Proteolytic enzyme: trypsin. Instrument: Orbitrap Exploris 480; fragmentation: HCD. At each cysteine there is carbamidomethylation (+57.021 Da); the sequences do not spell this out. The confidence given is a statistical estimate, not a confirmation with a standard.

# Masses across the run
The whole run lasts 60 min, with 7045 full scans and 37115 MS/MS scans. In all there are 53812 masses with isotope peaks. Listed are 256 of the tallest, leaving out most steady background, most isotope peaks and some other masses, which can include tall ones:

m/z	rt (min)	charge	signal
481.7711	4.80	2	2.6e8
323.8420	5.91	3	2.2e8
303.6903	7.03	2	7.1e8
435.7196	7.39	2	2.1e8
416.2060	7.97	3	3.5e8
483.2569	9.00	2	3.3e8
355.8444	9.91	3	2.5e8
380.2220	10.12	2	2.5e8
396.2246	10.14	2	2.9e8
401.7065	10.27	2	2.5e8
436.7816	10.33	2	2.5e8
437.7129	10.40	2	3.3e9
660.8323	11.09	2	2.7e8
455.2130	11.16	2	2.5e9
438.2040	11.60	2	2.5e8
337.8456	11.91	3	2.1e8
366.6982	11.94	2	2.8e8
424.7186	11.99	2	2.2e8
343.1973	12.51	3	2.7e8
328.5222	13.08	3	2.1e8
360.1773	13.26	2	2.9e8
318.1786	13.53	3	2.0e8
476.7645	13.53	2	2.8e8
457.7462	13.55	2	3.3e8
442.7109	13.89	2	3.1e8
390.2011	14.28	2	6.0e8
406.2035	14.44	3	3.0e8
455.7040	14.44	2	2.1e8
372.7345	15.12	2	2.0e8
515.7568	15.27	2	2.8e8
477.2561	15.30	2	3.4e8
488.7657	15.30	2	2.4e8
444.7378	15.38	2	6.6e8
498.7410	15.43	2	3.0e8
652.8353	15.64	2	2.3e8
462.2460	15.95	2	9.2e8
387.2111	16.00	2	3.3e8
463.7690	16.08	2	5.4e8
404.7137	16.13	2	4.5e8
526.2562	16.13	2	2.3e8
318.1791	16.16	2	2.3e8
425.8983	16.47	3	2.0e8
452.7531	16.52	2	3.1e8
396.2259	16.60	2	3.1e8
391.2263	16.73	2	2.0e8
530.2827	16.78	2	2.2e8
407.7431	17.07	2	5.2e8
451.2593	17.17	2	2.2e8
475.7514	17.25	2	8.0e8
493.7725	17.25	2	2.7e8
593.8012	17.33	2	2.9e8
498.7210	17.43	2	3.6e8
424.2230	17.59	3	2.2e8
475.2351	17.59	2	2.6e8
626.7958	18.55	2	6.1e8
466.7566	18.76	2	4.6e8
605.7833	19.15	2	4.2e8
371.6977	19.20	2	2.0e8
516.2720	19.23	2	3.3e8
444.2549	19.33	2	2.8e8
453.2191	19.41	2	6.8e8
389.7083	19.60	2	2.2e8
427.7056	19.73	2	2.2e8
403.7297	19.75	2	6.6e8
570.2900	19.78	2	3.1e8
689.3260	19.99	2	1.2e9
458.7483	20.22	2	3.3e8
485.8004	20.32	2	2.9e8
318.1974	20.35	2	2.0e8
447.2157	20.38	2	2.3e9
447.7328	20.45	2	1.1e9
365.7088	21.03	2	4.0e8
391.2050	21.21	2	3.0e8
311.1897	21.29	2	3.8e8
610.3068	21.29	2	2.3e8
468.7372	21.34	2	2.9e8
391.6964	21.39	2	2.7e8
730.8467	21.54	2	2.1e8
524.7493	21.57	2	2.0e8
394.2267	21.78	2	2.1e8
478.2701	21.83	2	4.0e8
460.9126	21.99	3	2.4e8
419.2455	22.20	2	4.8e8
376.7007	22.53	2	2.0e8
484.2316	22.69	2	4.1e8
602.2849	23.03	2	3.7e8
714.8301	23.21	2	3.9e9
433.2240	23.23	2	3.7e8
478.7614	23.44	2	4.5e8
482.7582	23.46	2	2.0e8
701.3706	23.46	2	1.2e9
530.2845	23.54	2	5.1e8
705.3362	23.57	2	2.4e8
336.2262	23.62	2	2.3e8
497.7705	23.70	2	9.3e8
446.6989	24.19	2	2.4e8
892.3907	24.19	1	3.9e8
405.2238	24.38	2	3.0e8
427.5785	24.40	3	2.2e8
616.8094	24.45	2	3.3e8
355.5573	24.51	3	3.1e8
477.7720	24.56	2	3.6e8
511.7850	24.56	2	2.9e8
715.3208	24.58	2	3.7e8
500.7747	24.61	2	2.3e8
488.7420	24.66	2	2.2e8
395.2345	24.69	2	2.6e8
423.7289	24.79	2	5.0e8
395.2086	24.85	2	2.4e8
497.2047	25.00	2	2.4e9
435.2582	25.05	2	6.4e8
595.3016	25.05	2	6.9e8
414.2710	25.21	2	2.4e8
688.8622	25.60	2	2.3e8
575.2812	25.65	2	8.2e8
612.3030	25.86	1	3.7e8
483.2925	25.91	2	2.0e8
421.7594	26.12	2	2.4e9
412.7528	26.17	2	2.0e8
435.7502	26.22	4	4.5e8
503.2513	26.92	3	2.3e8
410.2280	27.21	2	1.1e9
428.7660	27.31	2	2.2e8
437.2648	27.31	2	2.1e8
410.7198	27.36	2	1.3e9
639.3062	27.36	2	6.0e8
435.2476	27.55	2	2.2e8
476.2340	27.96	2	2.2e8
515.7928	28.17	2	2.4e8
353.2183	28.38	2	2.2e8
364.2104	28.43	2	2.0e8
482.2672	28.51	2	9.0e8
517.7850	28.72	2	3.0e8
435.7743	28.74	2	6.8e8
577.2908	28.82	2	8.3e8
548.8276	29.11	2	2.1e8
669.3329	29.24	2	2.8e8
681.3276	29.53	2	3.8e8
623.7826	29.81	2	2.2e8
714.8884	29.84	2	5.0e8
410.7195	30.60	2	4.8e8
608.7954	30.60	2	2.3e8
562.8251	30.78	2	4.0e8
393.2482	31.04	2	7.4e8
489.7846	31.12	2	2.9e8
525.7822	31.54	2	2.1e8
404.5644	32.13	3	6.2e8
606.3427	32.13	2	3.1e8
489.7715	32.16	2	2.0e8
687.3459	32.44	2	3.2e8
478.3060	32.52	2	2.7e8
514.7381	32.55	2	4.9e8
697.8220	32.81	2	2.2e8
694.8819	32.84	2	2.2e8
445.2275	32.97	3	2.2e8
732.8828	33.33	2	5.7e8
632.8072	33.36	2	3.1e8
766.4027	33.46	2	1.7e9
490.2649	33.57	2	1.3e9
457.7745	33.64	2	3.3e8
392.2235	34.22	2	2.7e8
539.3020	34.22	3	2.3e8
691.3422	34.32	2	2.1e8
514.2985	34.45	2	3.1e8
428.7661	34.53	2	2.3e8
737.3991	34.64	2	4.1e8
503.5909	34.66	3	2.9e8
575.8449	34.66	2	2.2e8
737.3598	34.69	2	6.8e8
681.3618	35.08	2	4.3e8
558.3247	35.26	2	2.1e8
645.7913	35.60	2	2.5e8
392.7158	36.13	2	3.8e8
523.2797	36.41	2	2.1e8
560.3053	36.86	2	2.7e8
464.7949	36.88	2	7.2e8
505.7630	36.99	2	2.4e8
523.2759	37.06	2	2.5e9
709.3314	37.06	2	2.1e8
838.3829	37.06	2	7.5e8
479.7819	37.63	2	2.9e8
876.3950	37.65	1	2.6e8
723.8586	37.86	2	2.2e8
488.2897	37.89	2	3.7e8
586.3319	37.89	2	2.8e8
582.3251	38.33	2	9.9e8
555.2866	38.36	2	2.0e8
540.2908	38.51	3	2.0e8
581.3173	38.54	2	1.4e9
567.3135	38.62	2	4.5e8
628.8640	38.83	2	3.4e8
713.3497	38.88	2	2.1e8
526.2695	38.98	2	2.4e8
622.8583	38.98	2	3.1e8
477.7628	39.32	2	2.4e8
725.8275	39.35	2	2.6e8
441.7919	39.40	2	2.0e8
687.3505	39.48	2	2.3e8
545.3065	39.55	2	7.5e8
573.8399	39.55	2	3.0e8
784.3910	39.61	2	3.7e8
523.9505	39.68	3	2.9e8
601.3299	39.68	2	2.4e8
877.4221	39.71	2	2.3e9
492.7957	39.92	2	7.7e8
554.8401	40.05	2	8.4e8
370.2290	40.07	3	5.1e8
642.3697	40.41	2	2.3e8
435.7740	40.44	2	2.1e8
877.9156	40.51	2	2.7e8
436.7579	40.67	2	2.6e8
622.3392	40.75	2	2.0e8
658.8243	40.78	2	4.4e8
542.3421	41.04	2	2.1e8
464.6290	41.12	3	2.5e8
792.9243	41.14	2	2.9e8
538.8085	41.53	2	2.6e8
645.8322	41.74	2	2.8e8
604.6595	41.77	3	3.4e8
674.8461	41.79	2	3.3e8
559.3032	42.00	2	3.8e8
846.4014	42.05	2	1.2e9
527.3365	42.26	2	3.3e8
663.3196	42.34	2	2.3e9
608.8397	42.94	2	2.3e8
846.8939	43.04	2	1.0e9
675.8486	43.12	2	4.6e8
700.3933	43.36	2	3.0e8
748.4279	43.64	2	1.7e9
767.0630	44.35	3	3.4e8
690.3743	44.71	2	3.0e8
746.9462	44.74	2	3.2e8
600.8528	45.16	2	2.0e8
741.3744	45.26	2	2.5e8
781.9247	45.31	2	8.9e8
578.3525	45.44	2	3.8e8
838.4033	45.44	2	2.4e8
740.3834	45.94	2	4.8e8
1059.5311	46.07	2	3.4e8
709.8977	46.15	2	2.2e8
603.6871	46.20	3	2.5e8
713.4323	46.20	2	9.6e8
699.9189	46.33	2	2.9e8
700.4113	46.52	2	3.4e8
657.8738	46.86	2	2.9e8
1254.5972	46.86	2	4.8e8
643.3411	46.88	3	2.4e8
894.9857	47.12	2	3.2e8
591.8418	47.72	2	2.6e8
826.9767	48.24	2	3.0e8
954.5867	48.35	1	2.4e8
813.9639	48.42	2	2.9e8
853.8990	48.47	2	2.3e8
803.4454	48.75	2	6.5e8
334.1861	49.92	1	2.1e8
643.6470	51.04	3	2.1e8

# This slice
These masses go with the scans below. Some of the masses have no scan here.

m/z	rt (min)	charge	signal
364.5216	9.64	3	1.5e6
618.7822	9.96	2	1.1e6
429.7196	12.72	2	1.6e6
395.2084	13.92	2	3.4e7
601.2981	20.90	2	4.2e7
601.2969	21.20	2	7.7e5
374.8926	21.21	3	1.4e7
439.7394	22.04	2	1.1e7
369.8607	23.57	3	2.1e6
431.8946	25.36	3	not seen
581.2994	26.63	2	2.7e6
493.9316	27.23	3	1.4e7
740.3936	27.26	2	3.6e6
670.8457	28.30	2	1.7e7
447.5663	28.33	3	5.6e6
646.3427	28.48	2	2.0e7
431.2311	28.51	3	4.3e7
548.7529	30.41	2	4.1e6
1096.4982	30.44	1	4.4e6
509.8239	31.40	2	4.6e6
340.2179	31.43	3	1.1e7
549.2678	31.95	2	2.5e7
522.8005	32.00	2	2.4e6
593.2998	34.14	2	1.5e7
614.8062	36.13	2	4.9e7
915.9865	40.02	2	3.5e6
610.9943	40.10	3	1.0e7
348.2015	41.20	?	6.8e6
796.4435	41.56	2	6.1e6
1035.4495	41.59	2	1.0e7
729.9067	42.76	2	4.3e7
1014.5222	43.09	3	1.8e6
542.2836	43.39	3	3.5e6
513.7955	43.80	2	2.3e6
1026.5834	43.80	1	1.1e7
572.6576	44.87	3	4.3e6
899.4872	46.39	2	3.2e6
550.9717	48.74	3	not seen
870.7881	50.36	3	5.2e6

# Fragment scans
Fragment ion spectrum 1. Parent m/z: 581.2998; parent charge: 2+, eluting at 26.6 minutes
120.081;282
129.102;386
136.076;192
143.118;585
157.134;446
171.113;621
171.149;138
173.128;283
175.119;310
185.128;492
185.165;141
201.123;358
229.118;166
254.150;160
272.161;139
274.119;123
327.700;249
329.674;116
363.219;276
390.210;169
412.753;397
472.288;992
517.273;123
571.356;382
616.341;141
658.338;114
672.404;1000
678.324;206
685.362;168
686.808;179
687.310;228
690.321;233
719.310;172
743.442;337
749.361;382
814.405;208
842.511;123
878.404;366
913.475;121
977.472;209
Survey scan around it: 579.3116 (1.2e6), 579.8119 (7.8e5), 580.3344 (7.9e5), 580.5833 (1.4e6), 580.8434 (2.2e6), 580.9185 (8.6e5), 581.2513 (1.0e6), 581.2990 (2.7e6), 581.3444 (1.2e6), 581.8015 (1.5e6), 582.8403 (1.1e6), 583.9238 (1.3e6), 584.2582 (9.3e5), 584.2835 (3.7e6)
Call: ALVEAGM[Oxidation]DIAR
Estimated confidence: confident
Peak identities:
* 175.119 = y1
* 678.324 = y6
* 749.361 = y7
* 878.404 = y8
* 977.472 = y9
* 185.128 = b2
* 685.362 = y7-64
* 814.405 = y8-64
* 913.475 = y9-64
* 157.134 = a2

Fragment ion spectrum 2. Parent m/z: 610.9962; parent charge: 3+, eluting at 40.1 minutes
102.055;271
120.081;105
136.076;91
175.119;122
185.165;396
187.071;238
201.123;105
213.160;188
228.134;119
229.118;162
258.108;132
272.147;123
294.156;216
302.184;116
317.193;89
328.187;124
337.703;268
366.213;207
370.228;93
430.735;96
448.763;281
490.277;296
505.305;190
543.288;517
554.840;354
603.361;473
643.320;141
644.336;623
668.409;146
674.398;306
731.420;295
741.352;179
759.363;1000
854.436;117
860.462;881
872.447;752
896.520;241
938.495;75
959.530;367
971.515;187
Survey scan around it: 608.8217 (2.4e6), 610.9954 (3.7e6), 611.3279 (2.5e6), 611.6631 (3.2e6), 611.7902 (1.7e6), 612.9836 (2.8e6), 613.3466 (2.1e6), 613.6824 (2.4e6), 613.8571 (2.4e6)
Call: HGVPVLAGEVIDTPEAAR
Estimated confidence: confident
Peak identities:
* 175.119 = y1
* 317.193 = y3
* 543.288 = y5
* 272.147 = y5(2+)
* 644.336 = y6
* 759.363 = y7
* 872.447 = y8
* 971.515 = y9
* 294.156 = b3
* 490.277 = b5
* 603.361 = b6
* 302.184 = b6(2+)
* 674.398 = b7
* 337.703 = b7(2+)
* 731.420 = b8
* 366.213 = b8(2+)
* 860.462 = b9
* 430.735 = b9(2+)
* 959.530 = b10
* 741.352 = y7-18
* 854.436 = y8-18
* 185.165 = VL-28 internal
* 187.071 = GE internal
* 201.123 = EV-28 internal
* 213.160 = VL internal
* 229.118 = EV internal
* 258.108 = AGE internal
* 328.187 = VID internal
* 102.055 = immonium E

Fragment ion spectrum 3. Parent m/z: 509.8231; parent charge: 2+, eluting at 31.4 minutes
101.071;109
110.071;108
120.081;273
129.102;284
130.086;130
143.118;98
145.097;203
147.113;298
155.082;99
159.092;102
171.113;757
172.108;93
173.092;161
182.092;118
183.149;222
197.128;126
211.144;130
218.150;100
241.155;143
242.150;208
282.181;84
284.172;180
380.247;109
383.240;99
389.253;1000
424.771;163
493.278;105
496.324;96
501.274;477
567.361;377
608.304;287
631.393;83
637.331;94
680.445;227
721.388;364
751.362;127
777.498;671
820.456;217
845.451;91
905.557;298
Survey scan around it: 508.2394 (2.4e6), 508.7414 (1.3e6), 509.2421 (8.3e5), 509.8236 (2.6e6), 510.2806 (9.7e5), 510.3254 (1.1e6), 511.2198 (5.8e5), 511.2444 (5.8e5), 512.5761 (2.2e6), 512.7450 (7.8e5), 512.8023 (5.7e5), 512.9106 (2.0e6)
Call: LGAPLAIVHK
Estimated confidence: confident
Peak identities:
* 147.113 = y1
* 284.172 = y2
* 383.240 = y3
* 496.324 = y4
* 567.361 = y5
* 680.445 = y6
* 777.498 = y7
* 389.253 = y7(2+)
* 424.771 = y8(2+)
* 905.557 = y9
* 171.113 = b2
* 242.150 = b3
* 129.102 = y1-18
* 130.086 = y1-17
* 143.118 = a2
* 183.149 = PL-28 internal
* 211.144 = PL internal
* 282.181 = APL internal
* 631.393 = PLAIVH internal
* 110.071 = immonium H
Further peaks fit a co-eluting peptide: QAVLDQFAK, charge 2, m/z 510.28; its peaks: y2 218.150, y4 493.278, y5 608.304, y6 721.388, y7 820.456

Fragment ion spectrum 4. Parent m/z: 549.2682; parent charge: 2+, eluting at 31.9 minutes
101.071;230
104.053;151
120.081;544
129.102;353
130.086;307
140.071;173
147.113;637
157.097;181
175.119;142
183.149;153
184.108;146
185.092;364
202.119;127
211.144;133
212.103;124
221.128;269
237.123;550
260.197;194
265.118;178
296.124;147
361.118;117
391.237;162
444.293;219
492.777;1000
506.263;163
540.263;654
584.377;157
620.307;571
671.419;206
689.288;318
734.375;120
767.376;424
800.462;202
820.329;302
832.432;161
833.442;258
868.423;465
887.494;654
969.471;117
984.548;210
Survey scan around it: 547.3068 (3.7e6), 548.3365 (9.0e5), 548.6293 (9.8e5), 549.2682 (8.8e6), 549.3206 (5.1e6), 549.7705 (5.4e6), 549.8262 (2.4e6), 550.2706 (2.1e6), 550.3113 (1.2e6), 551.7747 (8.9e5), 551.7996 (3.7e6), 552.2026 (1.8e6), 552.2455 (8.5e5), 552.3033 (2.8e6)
Call: QTTFNDMIK
Estimated confidence: confident
Peak identities:
* 147.113 = y1
* 260.197 = y2
* 391.237 = y3
* 506.263 = y4
* 620.307 = y5
* 767.376 = y6
* 868.423 = y7
* 969.471 = y8
* 129.102 = y1-18
* 130.086 = y1-17
* 212.103 = b2-18
* 689.288 = b6-18
* 820.329 = b7-18
* 101.071 = a1
* 202.119 = a2
* 540.263 = p-18(2+)
* 361.118 = NDM internal
* 104.053 = immonium M
* 120.081 = immonium F

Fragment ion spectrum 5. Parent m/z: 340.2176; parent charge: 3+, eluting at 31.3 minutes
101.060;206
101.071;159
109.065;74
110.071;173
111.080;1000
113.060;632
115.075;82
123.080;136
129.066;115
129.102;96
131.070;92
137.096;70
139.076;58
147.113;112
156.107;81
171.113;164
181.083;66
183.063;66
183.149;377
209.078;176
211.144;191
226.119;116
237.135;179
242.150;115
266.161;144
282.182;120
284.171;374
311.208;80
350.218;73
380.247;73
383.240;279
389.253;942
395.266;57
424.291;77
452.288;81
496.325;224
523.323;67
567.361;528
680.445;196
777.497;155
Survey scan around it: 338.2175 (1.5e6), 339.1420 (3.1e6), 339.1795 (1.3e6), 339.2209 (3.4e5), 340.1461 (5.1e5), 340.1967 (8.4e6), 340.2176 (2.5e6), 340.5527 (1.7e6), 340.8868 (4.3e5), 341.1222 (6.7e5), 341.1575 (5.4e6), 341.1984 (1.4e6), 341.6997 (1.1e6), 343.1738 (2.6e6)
Same neutral mass as scan 3, at another charge and at about the same time. Recurring here: that scan's y1, y2, y3, y4, y5, y6, y7 and y7(2+).
Call: LGAPLAIVHK
Estimated confidence: confident
Peak identities:
* 147.113 = y1
* 284.171 = y2
* 383.240 = y3
* 496.325 = y4
* 567.361 = y5
* 680.445 = y6
* 777.497 = y7
* 389.253 = y7(2+)
* 171.113 = b2
* 242.150 = b3
* 452.288 = b5
* 523.323 = b6
* 129.102 = y1-18
* 266.161 = y2-18
* 424.291 = a5
* 101.071 = GA-28 internal
* 129.066 = GA internal
* 183.149 = PL-28 internal
* 211.144 = PL internal
* 226.119 = GAP internal
* 237.135 = VH internal
* 282.182 = APL internal
* 350.218 = IVH internal
* 395.266 = PLAI internal
* 110.071 = immonium H

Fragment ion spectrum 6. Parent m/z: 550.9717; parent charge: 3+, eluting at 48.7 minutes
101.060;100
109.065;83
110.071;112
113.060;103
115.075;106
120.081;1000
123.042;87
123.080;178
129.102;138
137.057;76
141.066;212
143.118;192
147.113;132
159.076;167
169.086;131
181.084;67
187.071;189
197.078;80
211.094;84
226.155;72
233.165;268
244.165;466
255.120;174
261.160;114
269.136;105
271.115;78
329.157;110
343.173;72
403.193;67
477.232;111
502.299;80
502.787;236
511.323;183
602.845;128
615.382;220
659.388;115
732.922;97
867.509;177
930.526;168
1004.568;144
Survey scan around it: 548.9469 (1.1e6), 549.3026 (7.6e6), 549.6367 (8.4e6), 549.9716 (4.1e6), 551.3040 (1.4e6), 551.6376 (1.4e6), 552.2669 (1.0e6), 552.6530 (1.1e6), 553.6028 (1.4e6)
Call: ADFLTVHGLWPGLPK
Estimated confidence: confident
Peak identities:
* 147.113 = y1
* 244.165 = y2
* 511.323 = y5
* 867.509 = y8
* 1004.568 = y9
* 502.787 = y9(2+)
* 602.845 = y11(2+)
* 659.388 = y12(2+)
* 732.922 = y13(2+)
* 187.071 = b2
* 129.102 = y1-18
* 226.155 = y2-18
* 159.076 = a2
* 233.165 = FL-28 internal
* 261.160 = FL internal
* 477.232 = DFLT internal
* 110.071 = immonium H
* 120.081 = immonium F

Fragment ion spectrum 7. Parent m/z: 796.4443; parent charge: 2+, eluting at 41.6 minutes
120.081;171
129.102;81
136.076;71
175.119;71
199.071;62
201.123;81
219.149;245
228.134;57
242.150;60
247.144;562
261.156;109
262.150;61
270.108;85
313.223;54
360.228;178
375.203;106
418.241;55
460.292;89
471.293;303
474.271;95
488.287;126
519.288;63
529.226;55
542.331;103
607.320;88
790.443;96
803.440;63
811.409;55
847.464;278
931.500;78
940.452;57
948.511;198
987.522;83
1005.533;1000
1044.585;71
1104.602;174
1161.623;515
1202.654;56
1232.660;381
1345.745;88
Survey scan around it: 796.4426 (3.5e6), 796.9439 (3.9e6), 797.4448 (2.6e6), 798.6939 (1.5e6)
Call: VFIAGVGTGGTLTGVSR
Estimated confidence: confident
Peak identities:
* 175.119 = y1
* 262.150 = y2
* 418.241 = y4
* 519.288 = y5
* 790.443 = y8
* 847.464 = y9
* 948.511 = y10
* 1005.533 = y11
* 1104.602 = y12
* 1161.623 = y13
* 1232.660 = y14
* 1345.745 = y15
* 247.144 = b2
* 360.228 = b3
* 488.287 = b5
* 987.522 = y11-18
* 219.149 = a2
* 460.292 = a5
* 228.134 = AGV internal
* 242.150 = IAG internal
* 120.081 = immonium F

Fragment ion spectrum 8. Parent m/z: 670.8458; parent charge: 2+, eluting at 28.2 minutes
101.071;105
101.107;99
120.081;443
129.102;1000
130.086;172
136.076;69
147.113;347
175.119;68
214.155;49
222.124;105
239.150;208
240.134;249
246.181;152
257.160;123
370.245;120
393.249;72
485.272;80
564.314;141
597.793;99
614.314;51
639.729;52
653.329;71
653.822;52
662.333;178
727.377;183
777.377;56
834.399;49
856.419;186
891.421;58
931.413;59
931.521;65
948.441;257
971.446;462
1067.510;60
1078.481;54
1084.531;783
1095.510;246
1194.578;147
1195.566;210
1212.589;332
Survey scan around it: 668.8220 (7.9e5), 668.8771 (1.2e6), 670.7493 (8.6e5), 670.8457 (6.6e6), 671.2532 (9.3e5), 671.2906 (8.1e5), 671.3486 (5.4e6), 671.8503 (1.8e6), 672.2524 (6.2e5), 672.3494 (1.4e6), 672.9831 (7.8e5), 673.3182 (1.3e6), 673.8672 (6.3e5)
Call: KQIDEYGNFVK
Estimated confidence: confident
Peak identities:
* 147.113 = y1
* 246.181 = y2
* 393.249 = y3
* 564.314 = y5
* 727.377 = y6
* 856.419 = y7
* 971.446 = y8
* 1084.531 = y9
* 1212.589 = y10
* 257.160 = b2
* 370.245 = b3
* 485.272 = b4
* 614.314 = b5
* 777.377 = b6
* 834.399 = b7
* 948.441 = b8
* 1095.510 = b9
* 1194.578 = b10
* 597.793 = b10(2+)
* 129.102 = y1-18
* 130.086 = y1-17
* 1067.510 = y9-17
* 1195.566 = y10-17
* 239.150 = b2-18
* 240.134 = b2-17
* 931.413 = b8-17
* 1078.481 = b9-17
* 101.107 = a1
* 662.333 = p-17(2+)
* 101.071 = immonium Q
* 120.081 = immonium F
* 136.076 = immonium Y

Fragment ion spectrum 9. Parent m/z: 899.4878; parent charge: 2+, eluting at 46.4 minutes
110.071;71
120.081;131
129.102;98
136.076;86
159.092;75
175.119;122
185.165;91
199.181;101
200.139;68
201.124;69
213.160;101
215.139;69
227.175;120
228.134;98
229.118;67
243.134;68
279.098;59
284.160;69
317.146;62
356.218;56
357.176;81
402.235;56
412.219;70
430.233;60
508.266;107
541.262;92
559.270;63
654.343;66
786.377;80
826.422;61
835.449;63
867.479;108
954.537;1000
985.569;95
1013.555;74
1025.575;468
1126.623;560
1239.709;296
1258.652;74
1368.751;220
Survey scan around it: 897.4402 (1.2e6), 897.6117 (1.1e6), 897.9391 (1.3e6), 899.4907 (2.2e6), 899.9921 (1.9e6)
Call: TTGGLELTAPQGLEALAR
Estimated confidence: probable
Peak identities:
* 175.119 = y1
* 954.537 = y9
* 1025.575 = y10
* 1126.623 = y11
* 1239.709 = y12
* 1368.751 = y13
* 317.146 = b4
* 430.233 = b5
* 559.270 = b6
* 412.219 = b5-18
* 541.262 = b6-18
* 654.343 = b7-18
* 402.235 = a5
* 215.139 = LT internal
* 228.134 = GGL internal
* 243.134 = LE internal
* 356.218 = LEL internal
* 357.176 = GGLE internal

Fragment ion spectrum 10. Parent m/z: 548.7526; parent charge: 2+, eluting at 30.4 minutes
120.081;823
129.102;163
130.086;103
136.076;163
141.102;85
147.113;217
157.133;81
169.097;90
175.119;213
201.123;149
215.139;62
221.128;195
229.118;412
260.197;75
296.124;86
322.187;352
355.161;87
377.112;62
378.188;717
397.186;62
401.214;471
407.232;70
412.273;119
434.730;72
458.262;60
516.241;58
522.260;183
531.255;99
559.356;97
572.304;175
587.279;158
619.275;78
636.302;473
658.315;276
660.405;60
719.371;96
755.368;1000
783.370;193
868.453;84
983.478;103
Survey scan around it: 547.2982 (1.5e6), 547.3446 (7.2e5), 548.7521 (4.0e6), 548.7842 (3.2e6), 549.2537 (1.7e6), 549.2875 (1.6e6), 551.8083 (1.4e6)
Call: [Gln->pyro-Glu]-QTTFNDM[Oxidation]IK
Estimated confidence: confident
Peak identities:
* 147.113 = y1
* 260.197 = y2
* 407.232 = y3
* 522.260 = y4
* 636.302 = y5
* 783.370 = y6
* 129.102 = y1-18
* 130.086 = y1-17
* 458.262 = y4-64
* 572.304 = y5-64
* 619.275 = y5-17
* 719.371 = y6-64
* 296.124 = b3-18
* 377.112 = NDM[Oxidation] internal
* 120.081 = immonium F
Further peaks fit a co-eluting peptide: IDLPAADPER, charge 2, m/z 548.78; its peaks: y1 175.119, b2 229.118, y3 401.214, y4 516.241, y5 587.279, y6 658.315, y7 755.368, y8 868.453, y9 983.478

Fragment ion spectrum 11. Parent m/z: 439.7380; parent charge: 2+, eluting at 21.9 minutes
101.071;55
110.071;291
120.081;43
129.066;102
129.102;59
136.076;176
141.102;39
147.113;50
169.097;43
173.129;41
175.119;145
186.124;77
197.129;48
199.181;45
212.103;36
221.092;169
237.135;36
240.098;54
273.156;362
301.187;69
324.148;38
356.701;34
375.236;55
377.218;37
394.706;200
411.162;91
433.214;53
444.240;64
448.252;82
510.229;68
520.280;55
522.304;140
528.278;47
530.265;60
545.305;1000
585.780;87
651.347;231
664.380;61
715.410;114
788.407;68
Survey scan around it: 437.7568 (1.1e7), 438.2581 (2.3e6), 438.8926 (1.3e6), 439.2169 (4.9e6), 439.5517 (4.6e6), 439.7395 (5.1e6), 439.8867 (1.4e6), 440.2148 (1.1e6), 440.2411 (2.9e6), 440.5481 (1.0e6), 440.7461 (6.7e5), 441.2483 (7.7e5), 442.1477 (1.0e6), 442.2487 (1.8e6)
Call: YGIPATTR
Estimated confidence: confident
Peak identities:
* 175.119 = y1
* 377.218 = y3
* 448.252 = y4
* 545.305 = y5
* 273.156 = y5(2+)
* 715.410 = y7
* 221.092 = b2
* 528.278 = y5-17
* 141.102 = PA-28 internal
* 169.097 = PA internal
* 136.076 = immonium Y

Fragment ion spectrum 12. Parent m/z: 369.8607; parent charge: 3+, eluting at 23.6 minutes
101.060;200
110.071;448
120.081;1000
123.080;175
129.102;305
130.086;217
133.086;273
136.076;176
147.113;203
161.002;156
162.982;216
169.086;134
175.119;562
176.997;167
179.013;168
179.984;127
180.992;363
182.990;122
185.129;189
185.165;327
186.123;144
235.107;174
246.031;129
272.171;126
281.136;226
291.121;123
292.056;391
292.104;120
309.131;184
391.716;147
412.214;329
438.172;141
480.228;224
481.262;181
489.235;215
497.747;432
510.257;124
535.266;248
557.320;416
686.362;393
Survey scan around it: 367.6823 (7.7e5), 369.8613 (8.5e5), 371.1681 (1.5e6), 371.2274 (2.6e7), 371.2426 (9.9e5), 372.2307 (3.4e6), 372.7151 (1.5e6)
Call: IGNHEWPVR
Estimated confidence: confident
Peak identities:
* 175.119 = y1
* 186.123 = y3(2+)
* 557.320 = y4
* 686.362 = y5
* 412.214 = y6(2+)
* 497.747 = y8(2+)
* 489.235 = y8-17(2+)
* 309.131 = GNH internal
* 438.172 = GNHE internal
* 110.071 = immonium H

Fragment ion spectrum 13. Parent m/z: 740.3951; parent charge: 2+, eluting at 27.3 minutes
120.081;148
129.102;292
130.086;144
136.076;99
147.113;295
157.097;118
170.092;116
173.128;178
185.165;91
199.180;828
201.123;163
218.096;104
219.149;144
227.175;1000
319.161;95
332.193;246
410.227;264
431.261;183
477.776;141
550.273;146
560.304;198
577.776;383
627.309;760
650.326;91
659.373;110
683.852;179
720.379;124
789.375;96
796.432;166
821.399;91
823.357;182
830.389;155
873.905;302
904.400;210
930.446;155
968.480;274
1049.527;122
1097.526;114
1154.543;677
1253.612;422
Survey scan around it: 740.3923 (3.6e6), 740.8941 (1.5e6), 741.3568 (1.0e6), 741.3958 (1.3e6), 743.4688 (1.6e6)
Call: LLVGEGDHVEVGQK
Estimated confidence: confident
Peak identities:
* 147.113 = y1
* 332.193 = y3
* 431.261 = y4
* 560.304 = y5
* 659.373 = y6
* 796.432 = y7
* 968.480 = y9
* 1097.526 = y10
* 1154.543 = y11
* 577.776 = y11(2+)
* 1253.612 = y12
* 627.309 = y12(2+)
* 683.852 = y13(2+)
* 227.175 = b2
* 1049.527 = b10
* 129.102 = y1-18
* 130.086 = y1-17
* 199.180 = a2
* 157.097 = VG internal

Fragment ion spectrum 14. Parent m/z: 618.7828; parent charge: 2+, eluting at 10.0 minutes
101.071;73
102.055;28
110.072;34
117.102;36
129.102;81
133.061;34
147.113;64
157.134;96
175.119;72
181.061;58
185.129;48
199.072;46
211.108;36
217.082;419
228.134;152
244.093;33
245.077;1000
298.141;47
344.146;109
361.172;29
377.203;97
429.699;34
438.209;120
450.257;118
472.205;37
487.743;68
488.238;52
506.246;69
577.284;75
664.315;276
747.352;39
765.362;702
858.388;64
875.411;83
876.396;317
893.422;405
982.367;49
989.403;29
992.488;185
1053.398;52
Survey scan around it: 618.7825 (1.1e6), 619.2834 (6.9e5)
Call: DEVQTSAETEK
Estimated confidence: confident
Peak identities:
* 147.113 = y1
* 377.203 = y3
* 506.246 = y4
* 577.284 = y5
* 664.315 = y6
* 765.362 = y7
* 893.422 = y8
* 992.488 = y9
* 245.077 = b2
* 344.146 = b3
* 472.205 = b4
* 129.102 = y1-18
* 488.238 = y4-18
* 747.352 = y7-18
* 875.411 = y8-18
* 876.396 = y8-17
* 438.209 = y8-18(2+)
* 487.743 = y9-18(2+)
* 217.082 = a2
* 228.134 = VQ internal
* 101.071 = immonium Q
* 102.055 = immonium E

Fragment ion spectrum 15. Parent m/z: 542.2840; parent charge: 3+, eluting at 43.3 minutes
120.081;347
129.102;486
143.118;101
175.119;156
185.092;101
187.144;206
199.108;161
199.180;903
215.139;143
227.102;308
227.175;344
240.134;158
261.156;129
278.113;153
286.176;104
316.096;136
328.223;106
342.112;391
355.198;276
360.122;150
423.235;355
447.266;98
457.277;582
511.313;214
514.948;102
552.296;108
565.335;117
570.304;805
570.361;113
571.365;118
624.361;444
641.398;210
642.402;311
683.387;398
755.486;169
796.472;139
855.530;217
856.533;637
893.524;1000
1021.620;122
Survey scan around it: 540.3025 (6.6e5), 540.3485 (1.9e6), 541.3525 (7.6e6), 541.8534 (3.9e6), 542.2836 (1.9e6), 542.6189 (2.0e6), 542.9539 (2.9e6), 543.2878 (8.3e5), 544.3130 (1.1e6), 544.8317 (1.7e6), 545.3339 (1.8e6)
Call: ETM[Oxidation]PEKPLLFTFR
Estimated confidence: confident
Peak identities:
* 175.119 = y1
* 423.235 = y3
* 570.304 = y4
* 683.387 = y5
* 796.472 = y6
* 893.524 = y7
* 447.266 = y7(2+)
* 1021.620 = y8
* 511.313 = y8(2+)
* 624.361 = y10(2+)
* 552.296 = y4-18
* 360.122 = b3-18
* 355.198 = PEK internal
* 565.335 = PEKPL internal
* 120.081 = immonium F

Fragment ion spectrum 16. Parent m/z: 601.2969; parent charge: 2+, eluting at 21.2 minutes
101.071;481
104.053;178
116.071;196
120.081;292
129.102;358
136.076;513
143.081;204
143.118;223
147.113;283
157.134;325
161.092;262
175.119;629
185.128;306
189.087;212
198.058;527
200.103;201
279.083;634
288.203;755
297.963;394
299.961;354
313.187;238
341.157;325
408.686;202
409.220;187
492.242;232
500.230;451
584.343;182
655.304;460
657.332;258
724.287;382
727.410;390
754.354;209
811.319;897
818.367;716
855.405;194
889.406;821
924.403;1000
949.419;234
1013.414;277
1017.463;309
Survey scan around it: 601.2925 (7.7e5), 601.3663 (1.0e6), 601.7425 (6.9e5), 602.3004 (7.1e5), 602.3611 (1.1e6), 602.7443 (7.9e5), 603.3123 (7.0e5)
Call: TPEM[Oxidation]PVLENR
Estimated confidence: possible
Peak identities:
* 175.119 = y1
* 727.410 = y6
* 104.053 = immonium M

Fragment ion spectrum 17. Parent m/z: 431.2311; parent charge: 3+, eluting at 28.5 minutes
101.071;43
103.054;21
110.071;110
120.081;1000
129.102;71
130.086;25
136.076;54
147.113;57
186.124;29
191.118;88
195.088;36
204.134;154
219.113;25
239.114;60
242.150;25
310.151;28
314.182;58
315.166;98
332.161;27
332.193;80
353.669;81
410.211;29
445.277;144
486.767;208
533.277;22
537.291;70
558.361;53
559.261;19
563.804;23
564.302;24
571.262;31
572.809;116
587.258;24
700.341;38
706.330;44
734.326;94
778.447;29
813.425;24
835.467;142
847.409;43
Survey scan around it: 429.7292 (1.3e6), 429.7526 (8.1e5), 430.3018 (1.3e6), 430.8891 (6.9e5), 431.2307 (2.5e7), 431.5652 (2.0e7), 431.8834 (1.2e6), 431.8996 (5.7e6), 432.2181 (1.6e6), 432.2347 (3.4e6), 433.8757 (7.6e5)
Call: FATHGGYLLQGK
Estimated confidence: confident
Peak identities:
* 147.113 = y1
* 204.134 = y2
* 332.193 = y3
* 445.277 = y4
* 558.361 = y5
* 778.447 = y7
* 835.467 = y8
* 486.767 = y9(2+)
* 537.291 = y10(2+)
* 572.809 = y11(2+)
* 219.113 = b2
* 571.262 = b6
* 734.326 = b7
* 847.409 = b8
* 129.102 = y1-18
* 130.086 = y1-17
* 186.124 = y2-18
* 314.182 = y3-18
* 315.166 = y3-17
* 563.804 = y11-18(2+)
* 191.118 = a2
* 706.330 = a7
* 195.088 = HG internal
* 239.114 = TH internal
* 242.150 = LQ internal
* 310.151 = ATH internal
* 101.071 = immonium Q
* 110.071 = immonium H
* 120.081 = immonium F
* 136.076 = immonium Y
* 564.302 = y11-18(2+) iso1

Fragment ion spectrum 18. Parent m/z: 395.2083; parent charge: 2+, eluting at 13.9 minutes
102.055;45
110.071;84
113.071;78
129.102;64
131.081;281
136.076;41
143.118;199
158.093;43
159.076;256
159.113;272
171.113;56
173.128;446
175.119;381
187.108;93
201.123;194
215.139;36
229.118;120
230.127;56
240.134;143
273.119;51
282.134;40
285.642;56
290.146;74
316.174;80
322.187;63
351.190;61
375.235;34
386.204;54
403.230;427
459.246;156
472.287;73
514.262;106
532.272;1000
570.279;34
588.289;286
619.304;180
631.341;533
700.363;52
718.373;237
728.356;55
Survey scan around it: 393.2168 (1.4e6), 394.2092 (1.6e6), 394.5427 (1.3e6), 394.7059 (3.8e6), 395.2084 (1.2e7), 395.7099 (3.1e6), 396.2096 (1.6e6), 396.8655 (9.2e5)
Call: ASVEIDR
Estimated confidence: probable
Peak identities:
* 175.119 = y1
* 290.146 = y2
* 403.230 = y3
* 532.272 = y4
* 631.341 = y5
* 316.174 = y5(2+)
* 718.373 = y6
* 159.076 = b2
* 158.093 = y1-17
* 273.119 = y2-17
* 514.262 = y4-18
* 700.363 = y6-18
* 240.134 = b3-18
* 131.081 = a2
* 386.204 = p-18(2+)
* 159.113 = SV-28 internal
* 187.108 = SV internal
* 201.123 = VE-28 internal
* 229.118 = VE internal
* 102.055 = immonium E

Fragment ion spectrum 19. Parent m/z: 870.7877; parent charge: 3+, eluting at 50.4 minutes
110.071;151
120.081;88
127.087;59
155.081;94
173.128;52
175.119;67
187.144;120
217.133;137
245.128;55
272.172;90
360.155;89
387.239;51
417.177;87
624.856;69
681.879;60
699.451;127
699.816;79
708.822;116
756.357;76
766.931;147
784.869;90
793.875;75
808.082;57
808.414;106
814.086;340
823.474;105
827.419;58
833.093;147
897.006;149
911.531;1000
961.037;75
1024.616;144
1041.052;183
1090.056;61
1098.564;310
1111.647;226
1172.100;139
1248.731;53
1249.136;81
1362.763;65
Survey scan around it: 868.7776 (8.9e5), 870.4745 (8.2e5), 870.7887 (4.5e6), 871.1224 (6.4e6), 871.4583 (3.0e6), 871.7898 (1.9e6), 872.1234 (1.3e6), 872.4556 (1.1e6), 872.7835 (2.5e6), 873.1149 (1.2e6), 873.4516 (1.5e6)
Call: IGPFDCQFIAVNHSIPDALAVAVR
Estimated confidence: confident
Peak identities:
* 175.119 = y1
* 699.451 = y7
* 911.531 = y9
* 1024.616 = y10
* 1111.647 = y11
* 624.856 = y12(2+)
* 681.879 = y13(2+)
* 766.931 = y15(2+)
* 823.474 = y16(2+)
* 897.006 = y17(2+)
* 961.037 = y18(2+)
* 1041.052 = y19(2+)
* 1098.564 = y20(2+)
* 1172.100 = y21(2+)
* 814.086 = y22(3+)
* 1249.136 = y23(2+)
* 833.093 = y23(3+)
* 793.875 = b14(2+)
* 1090.056 = y20-17(2+)
* 784.869 = b14-18(2+)
* 127.087 = GP-28 internal
* 155.081 = GP internal
* 217.133 = PF-28 internal
* 245.128 = PF internal
* 360.155 = PFD internal
* 417.177 = GPFD internal
* 110.071 = immonium H
* 120.081 = immonium F

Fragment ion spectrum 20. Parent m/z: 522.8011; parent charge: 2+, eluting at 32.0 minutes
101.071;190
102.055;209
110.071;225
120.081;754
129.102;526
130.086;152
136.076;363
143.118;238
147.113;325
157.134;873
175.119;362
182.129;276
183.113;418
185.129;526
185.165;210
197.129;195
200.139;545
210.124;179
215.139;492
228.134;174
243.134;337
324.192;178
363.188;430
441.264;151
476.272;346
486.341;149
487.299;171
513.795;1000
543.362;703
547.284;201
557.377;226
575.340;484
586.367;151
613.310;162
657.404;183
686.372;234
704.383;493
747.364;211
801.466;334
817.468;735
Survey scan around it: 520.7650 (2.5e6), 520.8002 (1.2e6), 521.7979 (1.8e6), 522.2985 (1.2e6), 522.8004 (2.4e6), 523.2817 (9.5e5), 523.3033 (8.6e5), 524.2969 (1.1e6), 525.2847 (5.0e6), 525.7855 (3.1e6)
Call: QVLQ[Deamidated]VITDK
Estimated confidence: confident
Peak identities:
* 147.113 = y1
* 363.188 = y3
* 476.272 = y4
* 575.340 = y5
* 704.383 = y6
* 817.468 = y7
* 228.134 = b2
* 129.102 = y1-18
* 130.086 = y1-17
* 686.372 = y6-18
* 210.124 = b2-18
* 324.192 = b3-17
* 101.071 = a1
* 200.139 = a2
* 513.795 = p-18(2+)

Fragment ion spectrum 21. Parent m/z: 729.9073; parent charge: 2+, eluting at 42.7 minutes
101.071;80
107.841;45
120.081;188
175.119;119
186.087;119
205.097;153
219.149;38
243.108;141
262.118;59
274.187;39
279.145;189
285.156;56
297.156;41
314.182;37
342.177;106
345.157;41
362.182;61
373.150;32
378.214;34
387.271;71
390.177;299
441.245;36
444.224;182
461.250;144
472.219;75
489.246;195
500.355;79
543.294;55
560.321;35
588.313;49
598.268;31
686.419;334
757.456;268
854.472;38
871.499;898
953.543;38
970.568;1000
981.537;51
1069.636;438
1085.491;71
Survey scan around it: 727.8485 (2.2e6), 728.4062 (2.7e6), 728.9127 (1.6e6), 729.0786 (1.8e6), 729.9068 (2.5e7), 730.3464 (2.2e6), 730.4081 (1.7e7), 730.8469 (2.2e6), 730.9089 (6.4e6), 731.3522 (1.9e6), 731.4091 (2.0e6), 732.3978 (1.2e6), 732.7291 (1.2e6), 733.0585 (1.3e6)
Call: FGGQVVNAGEILVR
Estimated confidence: confident
Peak identities:
* 175.119 = y1
* 274.187 = y2
* 387.271 = y3
* 500.355 = y4
* 686.419 = y6
* 757.456 = y7
* 871.499 = y8
* 970.568 = y9
* 1069.636 = y10
* 205.097 = b2
* 262.118 = b3
* 390.177 = b4
* 489.246 = b5
* 588.313 = b6
* 854.472 = y8-17
* 953.543 = y9-17
* 373.150 = b4-17
* 472.219 = b5-17
* 362.182 = a4
* 461.250 = a5
* 560.321 = a6
* 186.087 = GQ internal
* 243.108 = GGQ internal
* 285.156 = GQV internal
* 342.177 = GGQV internal
* 441.245 = QVVN internal
* 101.071 = immonium Q
* 120.081 = immonium F

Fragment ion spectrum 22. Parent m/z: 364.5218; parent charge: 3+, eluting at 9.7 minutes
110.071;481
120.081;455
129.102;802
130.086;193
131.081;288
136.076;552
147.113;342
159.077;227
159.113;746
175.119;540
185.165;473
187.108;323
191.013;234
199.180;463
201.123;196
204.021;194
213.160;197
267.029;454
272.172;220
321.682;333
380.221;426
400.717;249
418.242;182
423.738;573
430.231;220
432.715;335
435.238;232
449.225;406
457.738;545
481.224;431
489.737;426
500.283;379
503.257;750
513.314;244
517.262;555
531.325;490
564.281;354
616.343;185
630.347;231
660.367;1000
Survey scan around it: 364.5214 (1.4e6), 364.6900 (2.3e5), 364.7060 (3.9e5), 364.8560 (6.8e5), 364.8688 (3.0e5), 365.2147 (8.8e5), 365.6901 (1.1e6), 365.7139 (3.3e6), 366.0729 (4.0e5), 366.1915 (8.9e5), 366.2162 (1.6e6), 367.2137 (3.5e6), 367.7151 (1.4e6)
Call: INGDKEIM[Oxidation]R
Estimated confidence: probable
Peak identities:
* 175.119 = y1
* 435.238 = y3
* 564.281 = y4
* 432.715 = y7(2+)
* 489.737 = y8(2+)
* 500.283 = y4-64
* 400.717 = y7-64(2+)
* 457.738 = y8-64(2+)
* 481.224 = y8-17(2+)

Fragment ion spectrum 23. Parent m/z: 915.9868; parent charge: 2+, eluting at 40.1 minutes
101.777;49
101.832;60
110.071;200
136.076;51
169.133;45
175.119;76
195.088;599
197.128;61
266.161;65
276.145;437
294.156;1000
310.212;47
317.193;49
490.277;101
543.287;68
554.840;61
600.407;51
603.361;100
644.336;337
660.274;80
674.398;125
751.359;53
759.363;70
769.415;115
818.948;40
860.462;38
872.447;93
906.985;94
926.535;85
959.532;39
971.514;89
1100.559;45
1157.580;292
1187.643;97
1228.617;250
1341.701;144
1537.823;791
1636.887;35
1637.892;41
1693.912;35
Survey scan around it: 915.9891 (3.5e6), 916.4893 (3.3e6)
The same neutral mass as scan 2, at another charge and at about the same time. The peaks in common include scan 2's b10, y1, y3, y5, y6, y7, y8 and y9.
Call: HGVPVLAGEVIDTPEAAR
Estimated confidence: confident
Peak identities:
* 175.119 = y1
* 317.193 = y3
* 543.287 = y5
* 644.336 = y6
* 759.363 = y7
* 872.447 = y8
* 971.514 = y9
* 1100.559 = y10
* 1157.580 = y11
* 1228.617 = y12
* 1341.701 = y13
* 1537.823 = y15
* 769.415 = y15(2+)
* 1636.887 = y16
* 818.948 = y16(2+)
* 1693.912 = y17
* 195.088 = b2
* 294.156 = b3
* 490.277 = b5
* 603.361 = b6
* 674.398 = b7
* 860.462 = b9
* 959.532 = b10
* 1187.643 = b12
* 276.145 = b3-18
* 266.161 = a3
* 906.985 = p-18(2+)
* 169.133 = VP-28 internal
* 197.128 = VP internal
* 310.212 = PVL internal
* 110.071 = immonium H
* 1637.892 = y16 iso1

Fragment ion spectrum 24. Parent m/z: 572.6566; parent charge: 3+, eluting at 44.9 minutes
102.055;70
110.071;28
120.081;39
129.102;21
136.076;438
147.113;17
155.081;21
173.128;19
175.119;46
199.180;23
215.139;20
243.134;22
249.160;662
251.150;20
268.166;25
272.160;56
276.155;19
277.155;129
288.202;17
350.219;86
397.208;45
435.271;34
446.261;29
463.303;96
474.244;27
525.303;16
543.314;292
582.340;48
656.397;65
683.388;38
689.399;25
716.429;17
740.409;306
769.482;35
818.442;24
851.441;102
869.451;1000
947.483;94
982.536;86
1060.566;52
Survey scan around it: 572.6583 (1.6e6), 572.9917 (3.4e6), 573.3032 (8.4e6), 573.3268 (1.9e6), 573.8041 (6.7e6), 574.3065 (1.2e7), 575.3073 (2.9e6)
Call: LVHIPEEELLPGLEK
Estimated confidence: confident
Peak identities:
* 147.113 = y1
* 276.155 = y2
* 446.261 = y4
* 543.314 = y5
* 272.160 = y5(2+)
* 656.397 = y6
* 769.482 = y7
* 350.219 = b3
* 463.303 = b4
* 689.399 = b6
* 818.442 = b7
* 947.483 = b8
* 474.244 = b8(2+)
* 1060.566 = b9
* 129.102 = y1-18
* 525.303 = y5-18
* 268.166 = LPG internal
* 397.208 = PGLE internal
* 102.055 = immonium E
* 110.071 = immonium H
Further peaks fit a co-eluting peptide: YIEGTFFLR, charge 2, m/z 573.30; its peaks: y1 175.119, b2 277.155, y2 288.202, y3 435.271, y4 582.340, y5 683.388, y6 740.409, y7 869.451, y8 982.536

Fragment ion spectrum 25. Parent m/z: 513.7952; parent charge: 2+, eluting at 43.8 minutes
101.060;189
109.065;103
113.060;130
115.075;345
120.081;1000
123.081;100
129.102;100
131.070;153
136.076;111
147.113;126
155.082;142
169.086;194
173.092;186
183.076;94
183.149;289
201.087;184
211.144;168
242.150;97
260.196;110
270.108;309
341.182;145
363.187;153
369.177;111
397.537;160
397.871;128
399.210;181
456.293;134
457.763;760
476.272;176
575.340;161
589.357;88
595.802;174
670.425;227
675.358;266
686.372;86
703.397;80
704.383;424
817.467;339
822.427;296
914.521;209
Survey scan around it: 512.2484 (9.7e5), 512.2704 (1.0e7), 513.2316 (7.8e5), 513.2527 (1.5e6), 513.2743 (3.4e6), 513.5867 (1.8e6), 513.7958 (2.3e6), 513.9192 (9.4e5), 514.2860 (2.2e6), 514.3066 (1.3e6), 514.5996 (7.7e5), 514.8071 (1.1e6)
Compared with scan 20, this peptide measures about 18.01 Da lighter. Shared peaks include scan 20's y1, y3, y4 and y5.
Call: [Gln->pyro-Glu]-QVLQVITDK
Estimated confidence: probable
Peak identities:
* 147.113 = y1
* 363.187 = y3
* 476.272 = y4
* 575.340 = y5
* 703.397 = y6
* 129.102 = y1-18
* 686.372 = y6-17

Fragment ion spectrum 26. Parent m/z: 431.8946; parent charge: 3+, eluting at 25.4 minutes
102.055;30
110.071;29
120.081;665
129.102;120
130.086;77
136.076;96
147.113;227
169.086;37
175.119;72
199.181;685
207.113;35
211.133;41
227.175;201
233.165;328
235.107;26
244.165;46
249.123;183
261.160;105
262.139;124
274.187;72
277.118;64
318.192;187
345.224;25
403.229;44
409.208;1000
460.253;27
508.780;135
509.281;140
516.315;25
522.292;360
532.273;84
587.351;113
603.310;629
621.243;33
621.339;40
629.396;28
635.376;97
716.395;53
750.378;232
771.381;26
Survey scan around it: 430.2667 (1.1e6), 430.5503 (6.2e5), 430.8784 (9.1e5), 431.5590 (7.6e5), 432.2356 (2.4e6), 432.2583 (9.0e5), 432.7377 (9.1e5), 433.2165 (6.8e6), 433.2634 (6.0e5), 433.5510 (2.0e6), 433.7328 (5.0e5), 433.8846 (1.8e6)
Call: no confident match

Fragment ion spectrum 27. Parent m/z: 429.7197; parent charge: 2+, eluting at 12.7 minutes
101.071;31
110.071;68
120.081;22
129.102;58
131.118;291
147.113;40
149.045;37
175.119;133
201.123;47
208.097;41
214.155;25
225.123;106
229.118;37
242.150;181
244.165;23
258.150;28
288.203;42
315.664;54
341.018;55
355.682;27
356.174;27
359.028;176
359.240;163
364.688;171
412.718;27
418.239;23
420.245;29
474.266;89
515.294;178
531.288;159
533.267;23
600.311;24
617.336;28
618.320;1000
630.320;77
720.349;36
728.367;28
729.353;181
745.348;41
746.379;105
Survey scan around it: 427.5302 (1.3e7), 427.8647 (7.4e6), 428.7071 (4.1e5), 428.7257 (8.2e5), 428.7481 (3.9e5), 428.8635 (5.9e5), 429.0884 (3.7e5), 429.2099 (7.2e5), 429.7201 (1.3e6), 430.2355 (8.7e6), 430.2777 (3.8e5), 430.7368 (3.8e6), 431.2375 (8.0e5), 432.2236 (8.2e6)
Call: IDDPGVSR
Estimated confidence: confident
Peak identities:
* 175.119 = y1
* 418.239 = y4
* 515.294 = y5
* 258.150 = y5(2+)
* 630.320 = y6
* 315.664 = y6(2+)
* 745.348 = y7
* 229.118 = b2
* 201.123 = a2

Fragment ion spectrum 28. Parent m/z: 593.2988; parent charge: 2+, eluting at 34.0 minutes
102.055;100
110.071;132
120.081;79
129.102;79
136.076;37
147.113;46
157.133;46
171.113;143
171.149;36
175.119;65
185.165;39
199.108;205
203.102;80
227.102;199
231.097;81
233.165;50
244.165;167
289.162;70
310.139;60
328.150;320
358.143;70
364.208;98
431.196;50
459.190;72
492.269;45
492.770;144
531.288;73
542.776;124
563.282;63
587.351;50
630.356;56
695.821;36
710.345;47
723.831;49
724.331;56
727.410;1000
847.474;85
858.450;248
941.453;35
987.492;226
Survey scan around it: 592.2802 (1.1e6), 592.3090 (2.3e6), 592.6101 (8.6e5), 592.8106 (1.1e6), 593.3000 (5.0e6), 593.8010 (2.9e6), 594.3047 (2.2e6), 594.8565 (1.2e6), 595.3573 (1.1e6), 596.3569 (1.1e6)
Call: TPEMPVLENR
Estimated confidence: confident
Peak identities:
* 175.119 = y1
* 289.162 = y2
* 531.288 = y4
* 630.356 = y5
* 727.410 = y6
* 364.208 = y6(2+)
* 858.450 = y7
* 987.492 = y8
* 542.776 = y9(2+)
* 199.108 = b2
* 328.150 = b3
* 459.190 = b4
* 310.139 = b3-18
* 171.113 = a2
* 431.196 = a4
* 227.102 = PE internal
* 358.143 = PEM internal
* 102.055 = immonium E

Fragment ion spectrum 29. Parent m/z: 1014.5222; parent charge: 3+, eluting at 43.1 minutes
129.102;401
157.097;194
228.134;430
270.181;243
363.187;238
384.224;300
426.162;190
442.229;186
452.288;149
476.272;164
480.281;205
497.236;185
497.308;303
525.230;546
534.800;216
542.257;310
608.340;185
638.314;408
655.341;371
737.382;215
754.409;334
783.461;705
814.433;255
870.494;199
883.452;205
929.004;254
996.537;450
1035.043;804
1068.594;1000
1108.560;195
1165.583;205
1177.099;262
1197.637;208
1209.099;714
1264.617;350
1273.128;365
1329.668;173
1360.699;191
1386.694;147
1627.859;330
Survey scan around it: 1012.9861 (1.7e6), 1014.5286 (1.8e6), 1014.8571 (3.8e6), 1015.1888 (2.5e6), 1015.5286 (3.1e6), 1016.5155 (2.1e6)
Call: GVLNLQSNM[Oxidation]PDTKPGLYEPTSPPIITDK
Estimated confidence: confident
Peak identities:
* 363.187 = y3
* 476.272 = y4
* 783.461 = y7
* 870.494 = y8
* 1068.594 = y10
* 534.800 = y10(2+)
* 1197.637 = y11
* 1360.699 = y12
* 1627.859 = y15
* 814.433 = y15(2+)
* 929.004 = y17(2+)
* 1035.043 = y19(2+)
* 1108.560 = y20(2+)
* 1165.583 = y21(2+)
* 1209.099 = y22(2+)
* 1273.128 = y23(2+)
* 1329.668 = y24(2+)
* 1386.694 = y25(2+)
* 157.097 = b2
* 270.181 = b3
* 384.224 = b4
* 497.308 = b5
* 1177.099 = y22-64(2+)
* 1264.617 = y23-17(2+)
* 480.281 = b5-17
* 608.340 = b6-17
* 129.102 = a2
* 228.134 = LN internal
* 442.229 = PDTK internal

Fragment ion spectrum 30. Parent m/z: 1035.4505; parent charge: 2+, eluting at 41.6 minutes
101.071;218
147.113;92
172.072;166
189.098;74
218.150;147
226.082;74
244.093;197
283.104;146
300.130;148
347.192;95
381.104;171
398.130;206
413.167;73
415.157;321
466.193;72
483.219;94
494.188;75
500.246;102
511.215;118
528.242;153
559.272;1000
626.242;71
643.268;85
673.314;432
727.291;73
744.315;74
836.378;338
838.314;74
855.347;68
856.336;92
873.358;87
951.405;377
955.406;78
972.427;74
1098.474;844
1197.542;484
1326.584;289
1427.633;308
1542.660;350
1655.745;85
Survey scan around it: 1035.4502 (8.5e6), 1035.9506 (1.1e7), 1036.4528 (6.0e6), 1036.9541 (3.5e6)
Call: GNQDLDTEVFDYNPDEAK
Estimated confidence: confident
Peak identities:
* 147.113 = y1
* 218.150 = y2
* 347.192 = y3
* 559.272 = y5
* 673.314 = y6
* 836.378 = y7
* 951.405 = y8
* 1098.474 = y9
* 1197.542 = y10
* 1326.584 = y11
* 1427.633 = y12
* 1542.660 = y13
* 1655.745 = y14
* 172.072 = b2
* 300.130 = b3
* 415.157 = b4
* 528.242 = b5
* 643.268 = b6
* 744.315 = b7
* 873.358 = b8
* 972.427 = b9
* 283.104 = b3-17
* 398.130 = b4-17
* 511.215 = b5-17
* 626.242 = b6-17
* 727.291 = b7-17
* 855.347 = b8-18
* 856.336 = b8-17
* 955.406 = b9-17
* 500.246 = a5
* 244.093 = QD internal
* 413.167 = PDEA internal
* 101.071 = immonium Q

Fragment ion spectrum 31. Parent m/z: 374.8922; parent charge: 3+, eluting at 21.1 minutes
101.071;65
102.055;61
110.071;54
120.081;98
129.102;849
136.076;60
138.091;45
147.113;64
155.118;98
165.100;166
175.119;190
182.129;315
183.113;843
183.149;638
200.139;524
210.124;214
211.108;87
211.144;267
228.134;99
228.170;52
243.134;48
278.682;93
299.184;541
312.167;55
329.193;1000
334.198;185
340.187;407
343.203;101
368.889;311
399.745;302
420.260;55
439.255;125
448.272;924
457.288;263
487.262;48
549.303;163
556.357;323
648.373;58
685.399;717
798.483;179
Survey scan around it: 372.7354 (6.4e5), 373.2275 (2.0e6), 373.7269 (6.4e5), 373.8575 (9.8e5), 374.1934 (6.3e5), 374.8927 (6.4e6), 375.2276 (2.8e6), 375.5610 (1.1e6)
Call: QVPIEVKPGR
Estimated confidence: confident
Peak identities:
* 175.119 = y1
* 329.193 = y3
* 165.100 = y3(2+)
* 457.288 = y4
* 556.357 = y5
* 278.682 = y5(2+)
* 685.399 = y6
* 343.203 = y6(2+)
* 798.483 = y7
* 399.745 = y7(2+)
* 448.272 = y8(2+)
* 299.184 = y8(3+)
* 228.134 = b2
* 312.167 = y3-17
* 334.198 = y6-18(2+)
* 210.124 = b2-18
* 211.108 = b2-17
* 420.260 = b4-18
* 549.303 = b5-18
* 648.373 = b6-18
* 101.071 = a1
* 200.139 = a2
* 368.889 = p-18(3+)
* 183.149 = PI-28 internal
* 211.144 = PI internal
* 228.170 = VK internal
* 243.134 = IE internal
* 340.187 = PIE internal
* 439.255 = VPIE internal
* 102.055 = immonium E

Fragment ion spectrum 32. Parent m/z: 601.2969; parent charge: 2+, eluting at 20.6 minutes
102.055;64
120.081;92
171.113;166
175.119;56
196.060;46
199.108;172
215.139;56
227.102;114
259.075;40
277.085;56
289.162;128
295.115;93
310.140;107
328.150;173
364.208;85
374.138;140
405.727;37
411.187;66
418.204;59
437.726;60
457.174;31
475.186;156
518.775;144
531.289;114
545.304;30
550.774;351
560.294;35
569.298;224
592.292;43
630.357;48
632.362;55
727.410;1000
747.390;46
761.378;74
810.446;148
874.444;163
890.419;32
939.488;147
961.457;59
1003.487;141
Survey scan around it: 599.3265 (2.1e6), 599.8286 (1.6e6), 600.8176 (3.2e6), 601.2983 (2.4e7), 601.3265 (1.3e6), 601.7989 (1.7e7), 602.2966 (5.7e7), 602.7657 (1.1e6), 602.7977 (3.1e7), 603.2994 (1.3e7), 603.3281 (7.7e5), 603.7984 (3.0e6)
Relative to scan 28, the neutral mass is about 16.00 Da heavier. The peaks in common include scan 28's b2, b3, y1, y2, y4, y5, y6 and y6(2+). Moved by the same mass, divided by the ion's charge: scan 28's b4 to 475.186, y7 to 874.444, y8 to 1003.487, y9(2+) to 550.774.
Call: TPEM[Oxidation]PVLENR
Estimated confidence: confident
Peak identities:
* 175.119 = y1
* 289.162 = y2
* 418.204 = y3
* 531.289 = y4
* 630.357 = y5
* 727.410 = y6
* 364.208 = y6(2+)
* 874.444 = y7
* 437.726 = y7(2+)
* 1003.487 = y8
* 550.774 = y9(2+)
* 199.108 = b2
* 328.150 = b3
* 475.186 = b4
* 810.446 = y7-64
* 405.727 = y7-64(2+)
* 939.488 = y8-64
* 518.775 = y9-64(2+)
* 310.140 = b3-18
* 411.187 = b4-64
* 457.174 = b4-18
* 171.113 = a2
* 569.298 = p-64(2+)
* 592.292 = p-18(2+)
* 227.102 = PE internal
* 259.075 = EM[Oxidation]-18 internal
* 277.085 = EM[Oxidation] internal
* 374.138 = PEM[Oxidation] internal
* 102.055 = immonium E
Further peaks fit a co-eluting peptide: ELAESEGAIER, charge 2, m/z 602.30; its peaks: y5 545.304, y7 761.378, y8 890.419, y9 961.457

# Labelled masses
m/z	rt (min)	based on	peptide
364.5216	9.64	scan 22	INGDKEIM[Oxidation]R
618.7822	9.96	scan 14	DEVQTSAETEK
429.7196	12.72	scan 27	IDDPGVSR
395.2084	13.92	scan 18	ASVEIDR
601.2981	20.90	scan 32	TPEM[Oxidation]PVLENR
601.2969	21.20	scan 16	TPEM[Oxidation]PVLENR (uncertain)
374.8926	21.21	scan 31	QVPIEVKPGR
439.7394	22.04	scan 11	YGIPATTR
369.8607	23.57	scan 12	IGNHEWPVR
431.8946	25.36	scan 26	unlabelled
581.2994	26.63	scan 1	ALVEAGM[Oxidation]DIAR
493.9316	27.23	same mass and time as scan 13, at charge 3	LLVGEGDHVEVGQK
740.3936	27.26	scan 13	LLVGEGDHVEVGQK
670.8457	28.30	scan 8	KQIDEYGNFVK
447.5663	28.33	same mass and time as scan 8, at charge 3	KQIDEYGNFVK
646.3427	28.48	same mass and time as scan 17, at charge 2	FATHGGYLLQGK
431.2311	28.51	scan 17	FATHGGYLLQGK
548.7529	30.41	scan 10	[Gln->pyro-Glu]-QTTFNDM[Oxidation]IK
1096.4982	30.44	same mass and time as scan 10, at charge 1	[Gln->pyro-Glu]-QTTFNDM[Oxidation]IK
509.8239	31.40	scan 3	LGAPLAIVHK
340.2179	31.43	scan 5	LGAPLAIVHK
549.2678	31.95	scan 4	QTTFNDMIK
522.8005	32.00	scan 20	QVLQ[Deamidated]VITDK
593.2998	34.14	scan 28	TPEMPVLENR
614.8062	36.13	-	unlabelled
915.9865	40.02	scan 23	HGVPVLAGEVIDTPEAAR
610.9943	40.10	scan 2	HGVPVLAGEVIDTPEAAR
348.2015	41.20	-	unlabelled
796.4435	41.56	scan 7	VFIAGVGTGGTLTGVSR
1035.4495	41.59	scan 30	GNQDLDTEVFDYNPDEAK
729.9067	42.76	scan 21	FGGQVVNAGEILVR
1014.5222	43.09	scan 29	GVLNLQSNM[Oxidation]PDTKPGLYEPTSPPIITDK
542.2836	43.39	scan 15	ETM[Oxidation]PEKPLLFTFR
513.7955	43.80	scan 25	[Gln->pyro-Glu]-QVLQVITDK
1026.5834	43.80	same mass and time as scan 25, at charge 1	[Gln->pyro-Glu]-QVLQVITDK
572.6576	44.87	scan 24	LVHIPEEELLPGLEK
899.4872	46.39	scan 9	TTGGLELTAPQGLEALAR
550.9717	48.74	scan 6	ADFLTVHGLWPGLPK
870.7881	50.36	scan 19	IGPFDCQFIAVNHSIPDALAVAVR